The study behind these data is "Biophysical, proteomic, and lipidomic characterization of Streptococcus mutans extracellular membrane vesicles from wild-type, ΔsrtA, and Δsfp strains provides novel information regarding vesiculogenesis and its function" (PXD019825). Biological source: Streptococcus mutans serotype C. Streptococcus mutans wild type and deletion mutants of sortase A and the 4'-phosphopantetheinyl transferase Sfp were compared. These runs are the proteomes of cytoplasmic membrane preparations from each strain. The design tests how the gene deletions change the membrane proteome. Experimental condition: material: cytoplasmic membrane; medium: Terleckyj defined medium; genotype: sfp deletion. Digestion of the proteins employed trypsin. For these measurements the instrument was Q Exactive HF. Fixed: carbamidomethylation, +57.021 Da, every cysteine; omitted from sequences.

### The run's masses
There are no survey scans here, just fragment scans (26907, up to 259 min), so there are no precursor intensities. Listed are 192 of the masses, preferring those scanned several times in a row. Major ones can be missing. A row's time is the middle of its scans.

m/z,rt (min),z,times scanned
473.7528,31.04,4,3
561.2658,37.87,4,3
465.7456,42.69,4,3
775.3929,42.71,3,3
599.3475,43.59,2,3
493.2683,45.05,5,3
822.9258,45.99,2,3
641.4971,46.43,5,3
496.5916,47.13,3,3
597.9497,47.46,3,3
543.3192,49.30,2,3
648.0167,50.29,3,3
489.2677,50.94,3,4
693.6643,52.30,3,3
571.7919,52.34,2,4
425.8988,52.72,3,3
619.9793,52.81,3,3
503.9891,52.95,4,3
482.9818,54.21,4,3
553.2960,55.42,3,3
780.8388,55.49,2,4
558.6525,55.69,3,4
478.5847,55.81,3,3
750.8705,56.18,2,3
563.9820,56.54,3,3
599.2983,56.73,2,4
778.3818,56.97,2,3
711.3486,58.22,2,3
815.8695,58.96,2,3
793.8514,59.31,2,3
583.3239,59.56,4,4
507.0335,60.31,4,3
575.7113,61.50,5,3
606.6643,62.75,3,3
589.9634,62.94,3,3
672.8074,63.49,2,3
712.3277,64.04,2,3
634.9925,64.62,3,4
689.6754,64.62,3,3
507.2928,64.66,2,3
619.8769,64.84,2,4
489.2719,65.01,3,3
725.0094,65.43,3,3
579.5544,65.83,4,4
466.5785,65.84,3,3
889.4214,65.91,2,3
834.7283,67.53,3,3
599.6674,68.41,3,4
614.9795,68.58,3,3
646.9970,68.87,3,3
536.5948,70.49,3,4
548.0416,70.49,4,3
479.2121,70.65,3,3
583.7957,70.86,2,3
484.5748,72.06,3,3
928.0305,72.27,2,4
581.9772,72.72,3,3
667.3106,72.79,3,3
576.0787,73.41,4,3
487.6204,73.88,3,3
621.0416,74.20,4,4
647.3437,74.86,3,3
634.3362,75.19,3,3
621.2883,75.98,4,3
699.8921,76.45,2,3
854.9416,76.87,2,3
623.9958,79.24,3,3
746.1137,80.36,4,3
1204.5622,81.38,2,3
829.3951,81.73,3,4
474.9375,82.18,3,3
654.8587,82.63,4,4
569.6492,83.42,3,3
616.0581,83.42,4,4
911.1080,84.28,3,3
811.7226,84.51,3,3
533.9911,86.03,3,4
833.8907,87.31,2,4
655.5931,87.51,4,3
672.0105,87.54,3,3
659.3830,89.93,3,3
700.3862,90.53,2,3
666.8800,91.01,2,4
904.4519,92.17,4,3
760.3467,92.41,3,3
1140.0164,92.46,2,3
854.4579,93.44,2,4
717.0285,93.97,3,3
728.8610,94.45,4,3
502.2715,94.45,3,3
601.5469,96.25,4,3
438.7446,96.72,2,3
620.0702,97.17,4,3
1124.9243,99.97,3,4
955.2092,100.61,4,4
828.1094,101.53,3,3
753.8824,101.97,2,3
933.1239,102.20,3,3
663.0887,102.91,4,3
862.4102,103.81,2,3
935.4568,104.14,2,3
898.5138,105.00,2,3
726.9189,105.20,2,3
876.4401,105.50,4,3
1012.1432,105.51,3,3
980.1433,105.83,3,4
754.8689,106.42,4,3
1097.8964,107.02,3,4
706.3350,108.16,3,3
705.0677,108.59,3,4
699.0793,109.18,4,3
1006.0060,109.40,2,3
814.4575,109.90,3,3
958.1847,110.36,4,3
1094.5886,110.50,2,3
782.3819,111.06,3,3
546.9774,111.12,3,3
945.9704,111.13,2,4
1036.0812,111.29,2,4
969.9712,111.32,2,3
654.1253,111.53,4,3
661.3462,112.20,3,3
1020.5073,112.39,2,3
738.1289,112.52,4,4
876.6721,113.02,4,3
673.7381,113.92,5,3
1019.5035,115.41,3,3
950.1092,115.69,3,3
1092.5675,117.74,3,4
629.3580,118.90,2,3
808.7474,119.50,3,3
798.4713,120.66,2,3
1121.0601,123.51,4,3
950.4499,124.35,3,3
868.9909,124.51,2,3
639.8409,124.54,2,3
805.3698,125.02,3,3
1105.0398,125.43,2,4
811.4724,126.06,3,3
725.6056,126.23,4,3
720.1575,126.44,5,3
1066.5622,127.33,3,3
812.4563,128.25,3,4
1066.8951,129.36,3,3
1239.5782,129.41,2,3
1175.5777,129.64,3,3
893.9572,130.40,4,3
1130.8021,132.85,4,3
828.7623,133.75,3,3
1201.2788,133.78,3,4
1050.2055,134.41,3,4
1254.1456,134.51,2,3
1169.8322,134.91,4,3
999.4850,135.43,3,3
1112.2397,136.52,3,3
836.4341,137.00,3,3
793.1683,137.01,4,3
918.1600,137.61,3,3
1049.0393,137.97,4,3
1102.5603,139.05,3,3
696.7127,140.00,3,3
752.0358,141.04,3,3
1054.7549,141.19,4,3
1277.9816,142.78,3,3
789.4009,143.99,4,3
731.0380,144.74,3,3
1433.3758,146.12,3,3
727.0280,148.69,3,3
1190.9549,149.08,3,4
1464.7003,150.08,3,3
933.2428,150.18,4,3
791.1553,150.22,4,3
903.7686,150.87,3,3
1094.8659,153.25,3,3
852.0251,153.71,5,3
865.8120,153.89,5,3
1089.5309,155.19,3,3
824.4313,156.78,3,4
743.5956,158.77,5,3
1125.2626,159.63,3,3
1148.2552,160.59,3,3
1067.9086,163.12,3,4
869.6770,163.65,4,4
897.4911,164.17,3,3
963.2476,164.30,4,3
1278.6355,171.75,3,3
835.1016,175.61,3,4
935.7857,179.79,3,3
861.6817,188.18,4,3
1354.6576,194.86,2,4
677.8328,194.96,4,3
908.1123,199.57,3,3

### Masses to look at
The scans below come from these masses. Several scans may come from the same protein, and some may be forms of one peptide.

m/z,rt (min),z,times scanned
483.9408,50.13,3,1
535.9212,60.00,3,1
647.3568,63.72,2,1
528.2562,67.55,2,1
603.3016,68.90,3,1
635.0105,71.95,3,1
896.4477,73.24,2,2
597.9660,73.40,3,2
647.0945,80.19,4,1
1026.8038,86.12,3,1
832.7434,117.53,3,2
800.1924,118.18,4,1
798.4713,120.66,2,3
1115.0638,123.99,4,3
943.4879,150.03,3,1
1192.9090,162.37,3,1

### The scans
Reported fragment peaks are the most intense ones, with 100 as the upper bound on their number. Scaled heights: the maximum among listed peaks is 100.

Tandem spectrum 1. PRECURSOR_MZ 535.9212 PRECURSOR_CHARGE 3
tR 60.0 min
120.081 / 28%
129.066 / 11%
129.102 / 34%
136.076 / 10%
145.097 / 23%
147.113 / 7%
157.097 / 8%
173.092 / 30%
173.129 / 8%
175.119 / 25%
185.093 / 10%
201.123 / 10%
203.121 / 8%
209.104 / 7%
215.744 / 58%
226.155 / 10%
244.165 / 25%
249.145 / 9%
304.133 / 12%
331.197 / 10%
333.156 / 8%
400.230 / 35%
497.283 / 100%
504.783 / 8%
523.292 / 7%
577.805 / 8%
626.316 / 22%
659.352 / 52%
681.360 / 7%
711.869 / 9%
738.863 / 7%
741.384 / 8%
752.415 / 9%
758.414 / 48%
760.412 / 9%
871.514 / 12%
Best candidate: TAMVFGQMNEPPGAR (0.90)
From: ATP synthase subunit beta (atpD, P95789)
Peak labels:
- 175.12: y1
- 400.23: y4
- 497.28: y5
- 249.15: y5^2
- 173.09: b2
- 304.13: b3
- 145.10: a2
- 129.07: GA internal
- 333.16: FGQ internal
- 120.08: immonium F

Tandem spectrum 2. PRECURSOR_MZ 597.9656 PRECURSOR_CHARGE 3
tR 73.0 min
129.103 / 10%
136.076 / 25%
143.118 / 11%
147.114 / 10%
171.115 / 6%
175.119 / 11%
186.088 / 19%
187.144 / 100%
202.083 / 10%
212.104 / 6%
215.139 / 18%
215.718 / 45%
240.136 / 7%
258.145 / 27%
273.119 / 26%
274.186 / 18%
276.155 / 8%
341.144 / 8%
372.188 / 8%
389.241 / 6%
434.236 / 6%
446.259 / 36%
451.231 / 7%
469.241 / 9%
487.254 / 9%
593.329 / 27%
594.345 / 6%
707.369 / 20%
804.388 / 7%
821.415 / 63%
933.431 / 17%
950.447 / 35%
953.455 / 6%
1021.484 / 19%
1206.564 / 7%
Best candidate: TLNSAVANAENNFGLEK (0.99)
From: Large ribosomal subunit protein uL22 (rplV, Q8DS19)
Peak labels:
- 147.11: y1
- 276.16: y2
- 389.24: y3
- 446.26: y4
- 593.33: y5
- 707.37: y6
- 821.42: y7
- 950.45: y8
- 1021.48: y9
- 1206.56: y11
- 215.14: b2
- 487.25: b5
- 129.10: y1-H2O
- 258.15: y2-H2O
- 804.39: y7-NH3
- 933.43: y8-NH3
- 469.24: b5-H2O
- 953.46: b10-H2O
- 187.14: a2
- 186.09: AN internal
- 202.08: NS internal
- 273.12: NSA internal
- 372.19: NSAV internal

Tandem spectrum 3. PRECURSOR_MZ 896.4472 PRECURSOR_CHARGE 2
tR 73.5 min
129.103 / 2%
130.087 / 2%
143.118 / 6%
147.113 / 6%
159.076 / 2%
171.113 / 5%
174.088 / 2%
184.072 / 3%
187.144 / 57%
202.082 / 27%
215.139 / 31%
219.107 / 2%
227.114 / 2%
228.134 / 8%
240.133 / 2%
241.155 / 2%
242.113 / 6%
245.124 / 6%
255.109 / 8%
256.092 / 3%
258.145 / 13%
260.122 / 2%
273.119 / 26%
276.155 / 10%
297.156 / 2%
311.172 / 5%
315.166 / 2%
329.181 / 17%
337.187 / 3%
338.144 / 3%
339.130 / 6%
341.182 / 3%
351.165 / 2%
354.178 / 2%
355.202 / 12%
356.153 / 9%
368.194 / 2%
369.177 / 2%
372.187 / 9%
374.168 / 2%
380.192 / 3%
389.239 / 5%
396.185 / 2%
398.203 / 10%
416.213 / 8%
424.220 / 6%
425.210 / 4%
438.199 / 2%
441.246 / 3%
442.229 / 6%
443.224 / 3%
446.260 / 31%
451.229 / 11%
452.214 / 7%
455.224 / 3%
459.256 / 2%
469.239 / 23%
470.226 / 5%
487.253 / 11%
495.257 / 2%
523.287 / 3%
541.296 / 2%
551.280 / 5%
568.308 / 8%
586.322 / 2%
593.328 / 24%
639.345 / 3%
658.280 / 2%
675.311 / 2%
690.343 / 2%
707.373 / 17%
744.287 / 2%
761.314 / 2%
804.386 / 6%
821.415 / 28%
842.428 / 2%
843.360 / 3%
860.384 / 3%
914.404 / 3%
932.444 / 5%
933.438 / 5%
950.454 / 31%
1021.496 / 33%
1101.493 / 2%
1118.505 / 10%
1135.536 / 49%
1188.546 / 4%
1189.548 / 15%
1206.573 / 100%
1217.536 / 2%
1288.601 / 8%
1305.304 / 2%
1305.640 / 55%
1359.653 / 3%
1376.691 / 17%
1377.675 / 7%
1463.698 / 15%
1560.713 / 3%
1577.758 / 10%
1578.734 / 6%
Same neutral mass as scan 2, in a different charge state and at about the same time. Recurring here: scan 2's y3, y4, y5, y6, y7, y8, y9 and y11.
Best candidate: TLNSAVANAENNFGLEK (0.99)
From: Large ribosomal subunit protein uL22 (rplV, Q8DS19)
Peak labels:
- 147.11: y1
- 276.16: y2
- 389.24: y3
- 446.26: y4
- 593.33: y5
- 707.37: y6
- 821.42: y7
- 950.45: y8
- 1021.50: y9
- 1135.54: y10
- 1206.57: y11
- 1305.64: y12
- 1376.69: y13
- 1463.70: y14
- 1577.76: y15
- 215.14: b2
- 329.18: b3
- 416.21: b4
- 487.25: b5
- 586.32: b6
- 842.43: b9
- 129.10: y1-H2O
- 130.09: y1-NH3
- 258.15: y2-H2O
- 690.34: y6-NH3
- 804.39: y7-NH3
- 932.44: y8-H2O
- 933.44: y8-NH3
- 1118.51: y10-NH3
- 1189.55: y11-NH3
- 1288.60: y12-NH3
- 1359.65: y13-NH3
- 1560.71: y15-NH3
- 311.17: b3-H2O
- 398.20: b4-H2O
- 469.24: b5-H2O
- 470.23: b5-NH3
- 568.31: b6-H2O
- 639.35: b7-H2O
- 187.14: a2
- 459.26: a5
- 143.12: AV-CO internal
- 159.08: SA internal
- 171.11: AV internal
- 174.09: NS-CO internal
- 184.07: NS-H2O internal
- 202.08: NS internal
- 228.13: LN internal
- 255.11: NSA-H2O internal
- 273.12: NSA internal
- 297.16: LNS-H2O internal
- 315.17: LNS internal
- 372.19: NSAV internal

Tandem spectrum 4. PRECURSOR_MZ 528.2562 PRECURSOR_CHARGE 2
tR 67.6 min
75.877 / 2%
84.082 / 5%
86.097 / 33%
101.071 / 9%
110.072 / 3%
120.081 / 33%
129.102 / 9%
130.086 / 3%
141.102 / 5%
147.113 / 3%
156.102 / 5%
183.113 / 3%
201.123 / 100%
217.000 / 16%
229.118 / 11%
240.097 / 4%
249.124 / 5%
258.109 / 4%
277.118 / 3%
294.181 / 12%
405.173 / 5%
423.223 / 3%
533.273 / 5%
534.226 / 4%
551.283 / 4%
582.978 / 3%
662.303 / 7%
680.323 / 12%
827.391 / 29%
Best candidate: DIFEQEFK (0.99)
From: Cell cycle protein GpsB (gpsB, Q8DVL1)
Peak labels:
- 147.11: y1
- 294.18: y2
- 423.22: y3
- 551.28: y4
- 680.32: y5
- 827.39: y6
- 229.12: b2
- 129.10: y1-H2O
- 130.09: y1-NH3
- 533.27: y4-H2O
- 201.12: a2
- 240.10: EQ-H2O internal
- 249.12: FE-CO internal
- 258.11: EQ internal
- 277.12: FE internal
- 84.08: immonium K-NH3
- 86.10: immonium L/I
- 101.07: immonium Q
- 120.08: immonium F

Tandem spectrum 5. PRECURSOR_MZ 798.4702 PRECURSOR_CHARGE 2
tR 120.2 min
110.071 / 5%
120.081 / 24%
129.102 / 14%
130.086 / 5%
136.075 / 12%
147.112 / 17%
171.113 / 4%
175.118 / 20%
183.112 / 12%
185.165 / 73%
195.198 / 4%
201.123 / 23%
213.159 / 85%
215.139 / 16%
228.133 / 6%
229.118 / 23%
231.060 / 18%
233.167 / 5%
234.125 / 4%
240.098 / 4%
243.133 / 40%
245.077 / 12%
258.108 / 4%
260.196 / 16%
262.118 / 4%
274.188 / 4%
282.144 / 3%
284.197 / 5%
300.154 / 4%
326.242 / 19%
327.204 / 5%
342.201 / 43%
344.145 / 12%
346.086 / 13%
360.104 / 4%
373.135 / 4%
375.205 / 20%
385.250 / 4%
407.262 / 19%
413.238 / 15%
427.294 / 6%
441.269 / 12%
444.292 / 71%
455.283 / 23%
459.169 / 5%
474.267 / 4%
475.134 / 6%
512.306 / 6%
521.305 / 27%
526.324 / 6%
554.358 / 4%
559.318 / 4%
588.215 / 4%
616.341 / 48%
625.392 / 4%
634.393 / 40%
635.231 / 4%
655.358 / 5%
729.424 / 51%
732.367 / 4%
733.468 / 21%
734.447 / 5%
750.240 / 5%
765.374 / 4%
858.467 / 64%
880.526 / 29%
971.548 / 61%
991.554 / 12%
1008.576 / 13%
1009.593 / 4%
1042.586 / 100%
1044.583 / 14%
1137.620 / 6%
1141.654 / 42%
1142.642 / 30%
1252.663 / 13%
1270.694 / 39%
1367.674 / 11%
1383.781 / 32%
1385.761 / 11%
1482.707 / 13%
Best candidate: IVLEVALELGDGLVR (0.99)
From: ATP synthase subunit beta (atpD, P95789)
Peak labels:
- 175.12: y1
- 274.19: y2
- 444.29: y4
- 559.32: y5
- 616.34: y6
- 729.42: y7
- 858.47: y8
- 971.55: y9
- 1042.59: y10
- 1141.65: y11
- 1270.69: y12
- 1383.78: y13
- 213.16: b2
- 326.24: b3
- 455.28: b4
- 554.36: b5
- 625.39: b6
- 185.17: a2
- 427.29: a4
- 171.11: VA internal
- 215.14: LE-CO internal
- 243.13: LE internal
- 282.14: EVA-H2O internal
- 284.20: VAL internal
- 300.15: EVA internal
- 342.20: VLE internal
- 413.24: LEVA internal
- 441.27: VLEV internal
Further peaks fit a co-eluting peptide: IDDDEQFVLNFLK (2+), giving y1 147.11, b2 229.12, y2 260.20, b3 344.15, y3 407.26, b4 459.17, y4 521.31, b5 588.22, y5 634.39, y7 880.53, y9 1137.62, y11 1367.67, y12 1482.71

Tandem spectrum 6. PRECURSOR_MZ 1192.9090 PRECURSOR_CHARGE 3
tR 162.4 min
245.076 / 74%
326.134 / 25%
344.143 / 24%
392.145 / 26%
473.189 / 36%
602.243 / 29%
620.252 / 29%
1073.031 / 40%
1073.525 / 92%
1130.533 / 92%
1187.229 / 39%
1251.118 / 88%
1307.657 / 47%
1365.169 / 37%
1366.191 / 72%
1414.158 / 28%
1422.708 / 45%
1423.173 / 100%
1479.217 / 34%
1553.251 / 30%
Best candidate: EVDEFLDDIIKDYETYISTIEELRQENTR (0.90)
From: Cell cycle protein GpsB (gpsB, Q8DVL1)
Peak labels:
- 1073.03: y17^2
- 1130.53: y18^2
- 1251.12: y20^2
- 1307.66: y21^2
- 1365.17: y22^2
- 1422.71: y23^2
- 1479.22: y24^2
- 344.14: b3
- 473.19: b4
- 620.25: b5
- 1414.16: y23-NH3^2
- 326.13: b3-H2O
- 602.24: b5-H2O
- 1187.23: precursor-NH3^3
- 245.08: DE internal
- 392.15: DEF internal
- 1073.53: y17^2 13C

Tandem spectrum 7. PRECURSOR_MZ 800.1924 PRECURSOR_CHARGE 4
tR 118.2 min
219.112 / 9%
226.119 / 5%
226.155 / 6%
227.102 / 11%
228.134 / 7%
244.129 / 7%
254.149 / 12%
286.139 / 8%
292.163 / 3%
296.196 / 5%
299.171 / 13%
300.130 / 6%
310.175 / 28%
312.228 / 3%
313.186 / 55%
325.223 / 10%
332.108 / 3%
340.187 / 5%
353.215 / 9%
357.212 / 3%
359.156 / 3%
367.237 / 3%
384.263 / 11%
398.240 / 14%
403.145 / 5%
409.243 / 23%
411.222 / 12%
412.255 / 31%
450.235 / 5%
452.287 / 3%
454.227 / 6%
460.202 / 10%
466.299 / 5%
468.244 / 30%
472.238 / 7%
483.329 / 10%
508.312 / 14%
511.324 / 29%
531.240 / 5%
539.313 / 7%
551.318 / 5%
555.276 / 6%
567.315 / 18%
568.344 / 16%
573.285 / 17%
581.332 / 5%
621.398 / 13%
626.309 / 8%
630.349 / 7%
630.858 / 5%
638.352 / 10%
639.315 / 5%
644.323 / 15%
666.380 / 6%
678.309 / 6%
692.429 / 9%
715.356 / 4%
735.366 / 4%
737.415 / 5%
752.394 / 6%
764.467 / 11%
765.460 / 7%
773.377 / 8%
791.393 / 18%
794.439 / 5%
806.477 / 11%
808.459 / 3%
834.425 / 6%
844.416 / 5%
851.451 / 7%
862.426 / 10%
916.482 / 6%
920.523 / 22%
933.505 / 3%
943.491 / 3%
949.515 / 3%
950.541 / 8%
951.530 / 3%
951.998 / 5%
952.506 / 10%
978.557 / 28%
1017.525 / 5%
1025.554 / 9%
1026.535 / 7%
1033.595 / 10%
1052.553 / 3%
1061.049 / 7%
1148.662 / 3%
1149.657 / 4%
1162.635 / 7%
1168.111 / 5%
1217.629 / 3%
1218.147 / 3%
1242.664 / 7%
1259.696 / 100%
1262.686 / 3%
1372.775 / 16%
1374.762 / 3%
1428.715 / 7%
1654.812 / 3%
Best candidate: IAQVVGPVVDVAFATDDKLPEINNALVVYK (0.99)
From: ATP synthase subunit beta (atpD, P95789)
Peak labels:
- 310.18: y2
- 409.24: y3
- 508.31: y4
- 621.40: y5
- 692.43: y6
- 806.48: y7
- 920.52: y8
- 1033.60: y9
- 1162.64: y10
- 1259.70: y11
- 630.35: y11^2
- 1372.78: y12
- 808.46: y14^2
- 539.31: y14^3
- 916.48: y16^2
- 952.00: y17^2
- 1025.55: y18^2
- 1061.05: y19^2
- 1168.11: y21^2
- 1217.63: y22^2
- 313.19: b3
- 412.26: b4
- 511.32: b5
- 568.34: b6
- 764.47: b8
- 978.56: b10
- 1148.66: b12
- 292.16: y2-H2O
- 1242.66: y11-NH3
- 943.49: y17-NH3^2
- 1052.55: y19-NH3^2
- 551.32: b6-NH3
- 483.33: a5
- 219.11: AF internal
- 227.10: PE internal
- 228.13: QV internal
- 244.13: DK internal
- 254.15: VGP internal
- 286.14: DVA internal
- 296.20: PVV internal
- 299.17: AQV internal
- 300.13: NNA internal
- 312.23: LVV internal
- 332.11: TDD internal
- 340.19: LPE internal
- 353.22: VVGP internal
- 357.21: DKL internal
- 359.16: DDK internal
- 398.24: AQVV internal
- 403.15: ATDD internal
- 411.22: PVVD internal
- 454.23: PEIN internal
- 460.20: TDDK internal
- 472.24: DDKL internal
- 952.51: y17^2 13C
- 1149.66: b12 13C

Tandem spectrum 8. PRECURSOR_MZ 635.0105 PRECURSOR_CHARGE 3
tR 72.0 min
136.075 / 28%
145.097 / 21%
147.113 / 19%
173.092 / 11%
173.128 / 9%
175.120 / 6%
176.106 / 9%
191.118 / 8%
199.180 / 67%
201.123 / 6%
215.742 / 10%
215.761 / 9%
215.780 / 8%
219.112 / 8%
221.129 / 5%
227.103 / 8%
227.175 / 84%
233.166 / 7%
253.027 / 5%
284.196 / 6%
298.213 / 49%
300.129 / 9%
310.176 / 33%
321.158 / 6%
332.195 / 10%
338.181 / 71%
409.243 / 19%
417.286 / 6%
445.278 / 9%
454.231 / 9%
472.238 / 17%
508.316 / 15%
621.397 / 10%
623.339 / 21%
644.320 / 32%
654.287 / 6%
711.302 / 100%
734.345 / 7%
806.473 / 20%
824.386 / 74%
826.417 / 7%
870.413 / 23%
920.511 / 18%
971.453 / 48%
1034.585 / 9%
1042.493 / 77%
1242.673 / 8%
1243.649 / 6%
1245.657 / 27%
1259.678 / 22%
Relative to scan 7, this peptide measures about 1294.73 Da lighter. Recurring here: that scan's y2, y3, y4, y5, y7, y8 and y11.
Best candidate: ATDDKLPEINNALVVYK (0.99)
From: ATP synthase subunit beta (atpD, P95789)
Peak labels:
- 147.11: y1
- 310.18: y2
- 409.24: y3
- 508.32: y4
- 621.40: y5
- 806.47: y7
- 920.51: y8
- 1259.68: y11
- 173.09: b2
- 644.32: b6
- 870.41: b8
- 1242.67: y11-NH3
- 145.10: a2
- 284.20: ALV internal
- 300.13: NNA internal
- 454.23: PEIN internal
- 472.24: DDKL internal
- 136.08: immonium Y

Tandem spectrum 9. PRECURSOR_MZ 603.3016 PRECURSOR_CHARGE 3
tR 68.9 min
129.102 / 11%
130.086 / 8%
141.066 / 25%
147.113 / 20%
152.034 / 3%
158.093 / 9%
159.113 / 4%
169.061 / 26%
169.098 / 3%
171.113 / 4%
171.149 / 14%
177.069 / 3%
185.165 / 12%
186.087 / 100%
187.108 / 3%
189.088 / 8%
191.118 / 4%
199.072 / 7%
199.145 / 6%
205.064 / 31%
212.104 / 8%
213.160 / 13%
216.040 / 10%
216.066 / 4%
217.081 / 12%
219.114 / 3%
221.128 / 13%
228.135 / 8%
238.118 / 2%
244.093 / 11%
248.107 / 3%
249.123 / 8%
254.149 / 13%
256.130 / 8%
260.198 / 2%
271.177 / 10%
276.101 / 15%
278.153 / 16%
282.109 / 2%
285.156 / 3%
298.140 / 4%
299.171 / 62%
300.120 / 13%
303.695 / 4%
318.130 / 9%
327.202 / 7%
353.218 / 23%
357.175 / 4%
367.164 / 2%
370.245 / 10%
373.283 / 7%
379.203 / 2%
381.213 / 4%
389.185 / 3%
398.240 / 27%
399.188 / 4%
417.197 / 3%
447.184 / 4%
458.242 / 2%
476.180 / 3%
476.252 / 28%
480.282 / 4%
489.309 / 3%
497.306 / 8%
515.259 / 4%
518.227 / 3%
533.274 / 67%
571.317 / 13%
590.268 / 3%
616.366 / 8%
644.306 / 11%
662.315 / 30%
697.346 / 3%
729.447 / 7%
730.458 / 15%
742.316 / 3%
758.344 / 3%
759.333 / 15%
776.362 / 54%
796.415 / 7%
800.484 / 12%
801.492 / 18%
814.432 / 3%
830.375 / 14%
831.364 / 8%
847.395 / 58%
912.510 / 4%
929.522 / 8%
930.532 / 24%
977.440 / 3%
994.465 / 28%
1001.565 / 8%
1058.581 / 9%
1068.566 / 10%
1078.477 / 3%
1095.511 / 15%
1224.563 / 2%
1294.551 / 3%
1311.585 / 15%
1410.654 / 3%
Best candidate: ANLVVSETFANEGPTMK (0.99)
From: Large ribosomal subunit protein uL22 (rplV, Q8DS19)
Peak labels:
- 147.11: y1
- 278.15: y2
- 379.20: y3
- 476.25: y4
- 533.27: y5
- 662.32: y6
- 776.36: y7
- 847.40: y8
- 994.47: y9
- 1095.51: y10
- 1224.56: y11
- 1311.59: y12
- 1410.65: y13
- 186.09: b2
- 299.17: b3
- 398.24: b4
- 497.31: b5
- 814.43: b8
- 129.10: y1-H2O
- 130.09: y1-NH3
- 458.24: y4-H2O
- 515.26: y5-H2O
- 644.31: y6-H2O
- 758.34: y7-H2O
- 759.33: y7-NH3
- 830.38: y8-NH3
- 977.44: y9-NH3
- 1078.48: y10-NH3
- 1294.55: y12-NH3
- 169.06: b2-NH3
- 381.21: b4-NH3
- 480.28: b5-NH3
- 796.42: b8-H2O
- 158.09: a2
- 271.18: a3
- 370.25: a4
- 159.11: VS-CO internal
- 169.10: VS-H2O internal
- 171.15: VV-CO internal
- 185.17: LV-CO internal
- 187.11: VS internal
- 189.09: SE-CO internal
- 191.12: FA-CO internal
- 199.07: SE-H2O internal
- 199.15: VV internal
- 213.16: LV internal
- 217.08: SE internal
- 219.11: FA internal
- 221.13: TF-CO internal
- 228.14: NL internal
- 238.12: GPT-H2O internal
- 244.09: NE internal
- 249.12: TF internal
- 256.13: GPT internal
- 300.12: SET-H2O internal
- 318.13: SET internal
- 327.20: NLV internal
- 417.20: VSET internal
Further peaks fit a co-eluting peptide: M[Oxidation]GAEAIQDLLK (2+), giving b2 205.06, y2 260.20, b3 276.10, y3 373.28, b5 476.18, y5 616.37, y6 729.45, y7 800.48

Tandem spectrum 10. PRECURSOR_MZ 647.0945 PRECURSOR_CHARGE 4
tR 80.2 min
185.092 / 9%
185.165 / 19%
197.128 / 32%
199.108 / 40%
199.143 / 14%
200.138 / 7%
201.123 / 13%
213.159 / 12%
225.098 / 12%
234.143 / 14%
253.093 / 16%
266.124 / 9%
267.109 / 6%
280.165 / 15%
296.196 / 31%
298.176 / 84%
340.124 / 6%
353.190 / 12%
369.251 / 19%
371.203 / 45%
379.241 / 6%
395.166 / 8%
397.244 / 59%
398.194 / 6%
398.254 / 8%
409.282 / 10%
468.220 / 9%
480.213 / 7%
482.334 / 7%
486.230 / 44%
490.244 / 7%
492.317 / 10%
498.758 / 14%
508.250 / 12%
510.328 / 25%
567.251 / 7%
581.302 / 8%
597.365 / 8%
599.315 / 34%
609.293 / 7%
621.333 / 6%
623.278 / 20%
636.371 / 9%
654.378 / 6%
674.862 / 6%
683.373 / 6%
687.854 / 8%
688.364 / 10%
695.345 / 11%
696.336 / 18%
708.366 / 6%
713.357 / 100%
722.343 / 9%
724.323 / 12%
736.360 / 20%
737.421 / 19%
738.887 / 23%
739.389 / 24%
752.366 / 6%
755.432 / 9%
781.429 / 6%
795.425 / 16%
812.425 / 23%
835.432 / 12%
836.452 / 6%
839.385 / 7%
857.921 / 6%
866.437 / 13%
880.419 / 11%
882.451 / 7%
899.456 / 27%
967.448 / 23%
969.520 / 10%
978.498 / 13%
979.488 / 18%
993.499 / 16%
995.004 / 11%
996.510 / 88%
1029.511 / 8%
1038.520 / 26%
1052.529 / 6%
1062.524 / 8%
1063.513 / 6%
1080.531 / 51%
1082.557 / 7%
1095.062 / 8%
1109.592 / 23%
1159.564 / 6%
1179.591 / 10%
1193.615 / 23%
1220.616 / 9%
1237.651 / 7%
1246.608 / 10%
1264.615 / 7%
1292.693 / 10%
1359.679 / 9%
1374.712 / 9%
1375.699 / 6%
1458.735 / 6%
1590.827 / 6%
Best candidate: TPVVLSGTVDLEHQLPSVNIDHSK (0.99)
From: Catabolite control protein A (ccpA, O07329)
Peak labels:
- 234.14: y2
- 371.20: y3
- 486.23: y4
- 599.32: y5
- 713.36: y6
- 812.43: y7
- 899.46: y8
- 996.51: y9
- 498.76: y9^2
- 1109.59: y10
- 1237.65: y11
- 1374.71: y12
- 687.85: y12^2
- 866.44: y15^2
- 995.00: y18^2
- 1038.52: y19^2
- 1095.06: y20^2
- 199.11: b2
- 298.18: b3
- 397.24: b4
- 510.33: b5
- 597.37: b6
- 654.38: b7
- 755.43: b8
- 969.52: b10
- 674.86: b13^2
- 738.89: b14^2
- 795.43: b15^2
- 353.19: y3-H2O
- 468.22: y4-H2O
- 581.30: y5-H2O
- 695.35: y6-H2O
- 696.34: y6-NH3
- 978.50: y9-H2O
- 979.49: y9-NH3
- 490.24: y9-NH3^2
- 1220.62: y11-NH3
- 857.92: y15-NH3^2
- 1029.51: y19-H2O^2
- 280.17: b3-H2O
- 492.32: b5-H2O
- 636.37: b7-H2O
- 737.42: b8-H2O
- 369.25: a4
- 482.33: a5
- 185.09: PS internal
- 185.17: VL-CO internal
- 197.13: PV internal
- 199.14: VV internal
- 201.12: LS internal
- 213.16: VL internal
- 225.10: HS internal
- 253.09: DH internal
- 266.12: HQ internal
- 267.11: EH internal
- 296.20: PVV internal
- 340.12: DHS internal
- 395.17: EHQ internal
- 409.28: PVVL internal
- 508.25: LEHQ internal
- 739.39: b14^2 13C

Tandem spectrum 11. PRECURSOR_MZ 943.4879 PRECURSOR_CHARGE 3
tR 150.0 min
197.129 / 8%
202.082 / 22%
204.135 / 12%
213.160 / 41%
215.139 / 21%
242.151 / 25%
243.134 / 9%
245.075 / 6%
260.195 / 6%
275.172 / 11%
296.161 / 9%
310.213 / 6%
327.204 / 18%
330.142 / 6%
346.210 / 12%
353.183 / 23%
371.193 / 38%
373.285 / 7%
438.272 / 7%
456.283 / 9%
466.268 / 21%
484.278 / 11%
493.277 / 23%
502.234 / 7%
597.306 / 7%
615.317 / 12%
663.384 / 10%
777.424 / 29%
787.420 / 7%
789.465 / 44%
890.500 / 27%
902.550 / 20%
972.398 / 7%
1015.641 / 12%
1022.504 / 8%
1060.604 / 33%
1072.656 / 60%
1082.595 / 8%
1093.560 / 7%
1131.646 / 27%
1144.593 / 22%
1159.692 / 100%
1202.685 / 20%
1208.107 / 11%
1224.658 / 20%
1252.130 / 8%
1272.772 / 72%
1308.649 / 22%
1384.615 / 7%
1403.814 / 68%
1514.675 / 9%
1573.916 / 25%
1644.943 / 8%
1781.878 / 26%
Best candidate: VINSGATAAYVAEDELAAGLLNGLFAAGK plus a sodium ion in place of a proton (+21.982 Da), site not determined (0.90)
From: Catabolite control protein A (ccpA, O07329)
Peak labels:
- 204.14: y2
- 275.17: y3
- 346.21: y4
- 493.28: y5
- 663.38: y7
- 777.42: y8
- 890.50: y9
- 1060.60: y11
- 1131.65: y12
- 1202.69: y13
- 1781.88: y18
- 1022.50: y20^2
- 1093.56: y22^2
- 1208.11: y25^2
- 1308.65: y27^2
- 213.16: b2
- 327.20: b3
- 1384.62: b14
- 242.15: AGL internal
- 330.14: NSGA internal

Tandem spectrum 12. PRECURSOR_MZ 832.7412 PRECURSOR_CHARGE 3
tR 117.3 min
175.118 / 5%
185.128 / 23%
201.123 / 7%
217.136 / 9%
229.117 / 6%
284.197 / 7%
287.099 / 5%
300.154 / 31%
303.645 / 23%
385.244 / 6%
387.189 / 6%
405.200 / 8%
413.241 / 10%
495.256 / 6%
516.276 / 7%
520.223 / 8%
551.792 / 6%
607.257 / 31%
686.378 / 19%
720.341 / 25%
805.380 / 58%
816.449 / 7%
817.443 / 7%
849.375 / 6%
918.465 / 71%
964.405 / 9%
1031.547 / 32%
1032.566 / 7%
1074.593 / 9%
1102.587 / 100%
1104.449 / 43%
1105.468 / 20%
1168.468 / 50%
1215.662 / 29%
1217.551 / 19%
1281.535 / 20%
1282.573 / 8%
Best candidate: YRELQDIIAILGM[Oxidation]DELSDEEK (0.99)
From: ATP synthase subunit beta (atpD, P95789)
Peak labels:
- 405.20: y3
- 520.22: y4
- 607.26: y5
- 720.34: y6
- 849.38: y7
- 964.41: y8
- 1168.47: y10
- 1281.54: y11
- 805.38: b6
- 918.47: b7
- 1031.55: b8
- 516.28: b8^2
- 1102.59: b9
- 551.79: b9^2
- 1215.66: b10
- 387.19: y3-H2O
- 1217.55: y11-CH4SO
- 1074.59: a9
- 185.13: IA internal
- 201.12: LS internal
- 229.12: DI internal
- 284.20: ILG internal

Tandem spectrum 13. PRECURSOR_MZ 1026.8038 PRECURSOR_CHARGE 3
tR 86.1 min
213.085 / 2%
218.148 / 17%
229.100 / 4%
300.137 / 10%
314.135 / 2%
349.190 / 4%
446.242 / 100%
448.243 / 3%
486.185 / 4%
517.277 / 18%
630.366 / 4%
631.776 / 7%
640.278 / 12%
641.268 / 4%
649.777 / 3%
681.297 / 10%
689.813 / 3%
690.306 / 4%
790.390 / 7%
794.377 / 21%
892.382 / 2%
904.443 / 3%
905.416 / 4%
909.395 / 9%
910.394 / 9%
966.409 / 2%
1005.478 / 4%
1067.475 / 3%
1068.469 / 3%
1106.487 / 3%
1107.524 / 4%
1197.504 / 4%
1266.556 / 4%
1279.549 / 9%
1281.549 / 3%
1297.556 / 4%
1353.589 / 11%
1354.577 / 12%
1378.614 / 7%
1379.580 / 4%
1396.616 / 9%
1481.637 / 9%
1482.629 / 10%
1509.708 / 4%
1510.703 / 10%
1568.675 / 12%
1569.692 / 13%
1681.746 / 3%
Best candidate: no reliable match

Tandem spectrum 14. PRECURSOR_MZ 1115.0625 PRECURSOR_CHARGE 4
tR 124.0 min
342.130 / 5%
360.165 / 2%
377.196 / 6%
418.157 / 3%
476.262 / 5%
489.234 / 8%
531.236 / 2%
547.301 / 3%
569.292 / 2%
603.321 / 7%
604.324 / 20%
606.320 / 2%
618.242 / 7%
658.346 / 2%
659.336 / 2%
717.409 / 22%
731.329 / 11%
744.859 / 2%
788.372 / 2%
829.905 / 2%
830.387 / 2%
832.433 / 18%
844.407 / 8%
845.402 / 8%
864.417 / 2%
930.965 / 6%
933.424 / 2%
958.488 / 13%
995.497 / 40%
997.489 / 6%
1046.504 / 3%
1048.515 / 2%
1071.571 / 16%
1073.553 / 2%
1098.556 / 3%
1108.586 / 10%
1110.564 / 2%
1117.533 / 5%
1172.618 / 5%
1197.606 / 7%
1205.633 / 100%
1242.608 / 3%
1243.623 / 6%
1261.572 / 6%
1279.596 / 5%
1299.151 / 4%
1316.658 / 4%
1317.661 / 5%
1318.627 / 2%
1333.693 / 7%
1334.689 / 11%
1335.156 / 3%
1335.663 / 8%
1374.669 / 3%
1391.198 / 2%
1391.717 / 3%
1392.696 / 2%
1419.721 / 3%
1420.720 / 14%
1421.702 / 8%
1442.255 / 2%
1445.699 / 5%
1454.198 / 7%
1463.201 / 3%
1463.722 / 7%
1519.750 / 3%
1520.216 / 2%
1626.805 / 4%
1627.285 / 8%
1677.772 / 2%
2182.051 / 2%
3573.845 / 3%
Best candidate: KVPEDFEIITSNDSTIALYTRPNMTSISQPIYDLGAVAMR (0.99)
From: Catabolite control protein A (ccpA, O07329)
Peak labels:
- 377.20: y3
- 476.26: y4
- 547.30: y5
- 604.32: y6
- 717.41: y7
- 832.43: y8
- 995.50: y9
- 1108.59: y10
- 1205.63: y11
- 603.32: y11^2
- 1333.69: y12
- 1420.72: y13
- 1110.56: y20^2
- 1299.15: y23^2
- 1334.69: y24^2
- 569.29: b5
- 845.40: b7
- 958.49: b8
- 1071.57: b9
- 1172.62: b10
- 744.86: b13^2
- 788.37: b14^2
- 930.97: b17^2
- 1197.61: b21^2
- 1626.81: b29^2
- 1316.66: y12-NH3
- 658.35: y12-H2O^2
- 829.91: b15-H2O^2
- 830.39: b15-NH3^2
- 1454.20: b26-NH3^2
- 342.13: PED internal
- 418.16: TSND internal
- 489.23: PIYD internal
- 618.24: PEDFE internal
- 659.34: PIYDLG internal
- 1317.66: y12-NH3 13C

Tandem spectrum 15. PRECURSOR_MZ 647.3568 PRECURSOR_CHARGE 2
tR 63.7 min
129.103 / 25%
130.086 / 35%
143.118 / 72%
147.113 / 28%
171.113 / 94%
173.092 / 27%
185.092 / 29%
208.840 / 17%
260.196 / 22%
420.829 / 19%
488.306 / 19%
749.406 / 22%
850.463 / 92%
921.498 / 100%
Best candidate: VATTATNFDILK (0.99)
From: Cell cycle protein GpsB (gpsB, Q8DVL1)
Peak labels:
- 147.11: y1
- 260.20: y2
- 488.31: y4
- 749.41: y6
- 850.46: y7
- 921.50: y8
- 171.11: b2
- 129.10: y1-H2O
- 130.09: y1-NH3
- 143.12: a2
- 173.09: AT internal

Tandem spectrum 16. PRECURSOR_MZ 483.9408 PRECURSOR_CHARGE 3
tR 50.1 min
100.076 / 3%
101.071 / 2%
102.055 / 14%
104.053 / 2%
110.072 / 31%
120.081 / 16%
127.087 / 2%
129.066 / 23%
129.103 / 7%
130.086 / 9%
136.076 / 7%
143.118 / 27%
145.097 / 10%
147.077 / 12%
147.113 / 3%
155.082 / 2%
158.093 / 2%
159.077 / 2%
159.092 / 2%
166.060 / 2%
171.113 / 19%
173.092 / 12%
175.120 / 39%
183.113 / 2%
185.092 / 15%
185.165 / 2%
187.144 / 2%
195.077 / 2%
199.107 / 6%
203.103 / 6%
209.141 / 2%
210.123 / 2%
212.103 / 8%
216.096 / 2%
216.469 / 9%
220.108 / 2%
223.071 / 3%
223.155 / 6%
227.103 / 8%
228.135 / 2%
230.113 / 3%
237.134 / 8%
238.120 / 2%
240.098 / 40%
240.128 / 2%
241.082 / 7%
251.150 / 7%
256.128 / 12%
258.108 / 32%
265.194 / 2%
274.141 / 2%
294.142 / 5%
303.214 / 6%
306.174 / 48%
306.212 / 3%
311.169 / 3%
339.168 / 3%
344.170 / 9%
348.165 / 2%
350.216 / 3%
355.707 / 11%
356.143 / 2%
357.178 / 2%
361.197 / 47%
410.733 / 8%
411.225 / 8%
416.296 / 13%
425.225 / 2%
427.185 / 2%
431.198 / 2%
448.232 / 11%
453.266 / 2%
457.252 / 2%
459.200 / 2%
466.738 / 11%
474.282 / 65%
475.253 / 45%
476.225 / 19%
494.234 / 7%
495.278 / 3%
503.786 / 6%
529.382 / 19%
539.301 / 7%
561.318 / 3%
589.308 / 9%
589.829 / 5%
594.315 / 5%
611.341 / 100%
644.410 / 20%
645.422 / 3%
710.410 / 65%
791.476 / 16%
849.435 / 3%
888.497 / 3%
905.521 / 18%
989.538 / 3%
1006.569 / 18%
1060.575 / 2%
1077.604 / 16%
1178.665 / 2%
Relative to scan 15, the neutral mass is about 156.10 Da heavier. Shared peaks include scan 15's b2. Shifted by that mass: scan 15's y1 to 303.21 (y2 here), y2 to 416.30 (y3 here), y4 to 644.41 (y5 here), y6 to 905.52 (y7 here), y7 to 1006.57 (y8 here).
Best candidate: VATTATNFDILKR (0.99)
From: Cell cycle protein GpsB (gpsB, Q8DVL1)
Peak labels:
- 175.12: y1
- 303.21: y2
- 416.30: y3
- 529.38: y4
- 265.19: y4^2
- 644.41: y5
- 791.48: y6
- 905.52: y7
- 453.27: y7^2
- 1006.57: y8
- 503.79: y8^2
- 1077.60: y9
- 539.30: y9^2
- 589.83: y10^2
- 171.11: b2
- 158.09: y1-NH3
- 888.50: y7-NH3
- 989.54: y8-NH3
- 495.28: y8-NH3^2
- 1060.58: y9-NH3
- 143.12: a2
- 256.13: ATT-H2O internal
- 274.14: ATT internal
- 120.08: immonium F

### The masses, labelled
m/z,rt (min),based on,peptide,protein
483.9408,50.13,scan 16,VATTATNFDILKR,gpsB
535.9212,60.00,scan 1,TAMVFGQMNEPPGAR,atpD
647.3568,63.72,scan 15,VATTATNFDILK,gpsB
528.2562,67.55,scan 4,DIFEQEFK,gpsB
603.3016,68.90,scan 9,ANLVVSETFANEGPTMK,rplV
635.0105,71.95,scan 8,ATDDKLPEINNALVVYK,atpD
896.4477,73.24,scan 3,TLNSAVANAENNFGLEK,rplV
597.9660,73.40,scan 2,TLNSAVANAENNFGLEK,rplV
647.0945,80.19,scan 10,TPVVLSGTVDLEHQLPSVNIDHSK,ccpA
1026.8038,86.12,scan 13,unknown,-
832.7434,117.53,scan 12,YRELQDIIAILGM[Oxidation]DELSDEEK,atpD
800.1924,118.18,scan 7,IAQVVGPVVDVAFATDDKLPEINNALVVYK,atpD
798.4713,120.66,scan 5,IVLEVALELGDGLVR,atpD
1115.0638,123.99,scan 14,KVPEDFEIITSNDSTIALYTRPNMTSISQPIYDLGAVAMR,ccpA
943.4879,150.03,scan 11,VINSGATAAYVAEDELAAGLLNGLFAAGK with a sodium ion in place of a proton (+21.982 Da) (unlocalised),ccpA
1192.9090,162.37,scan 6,EVDEFLDDIIKDYETYISTIEELRQENTR,gpsB

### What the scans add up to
- Scans 1, 5, 7, 8 and 12: 5 peptides of ATP synthase subunit beta (atpD, P95789). These scans cover residues 6-35, 43-57, 208-222 and 374-394 of its 468 residues.
- Scans 2, 3 and 9: 2 peptides of Large ribosomal subunit protein uL22 (rplV, Q8DS19). These scans cover residues 54-87 of its 114 residues.
- Scans 4, 6, 15 and 16: 4 peptides of Cell cycle protein GpsB (gpsB, Q8DVL1). These scans cover residues 10-17, 27-55 and 85-97 of its 112 residues.
- Scans 10, 11 and 14: 3 peptides of Catabolite control protein A (ccpA, O07329). These scans cover residues 144-167 and 236-304 of its 333 residues.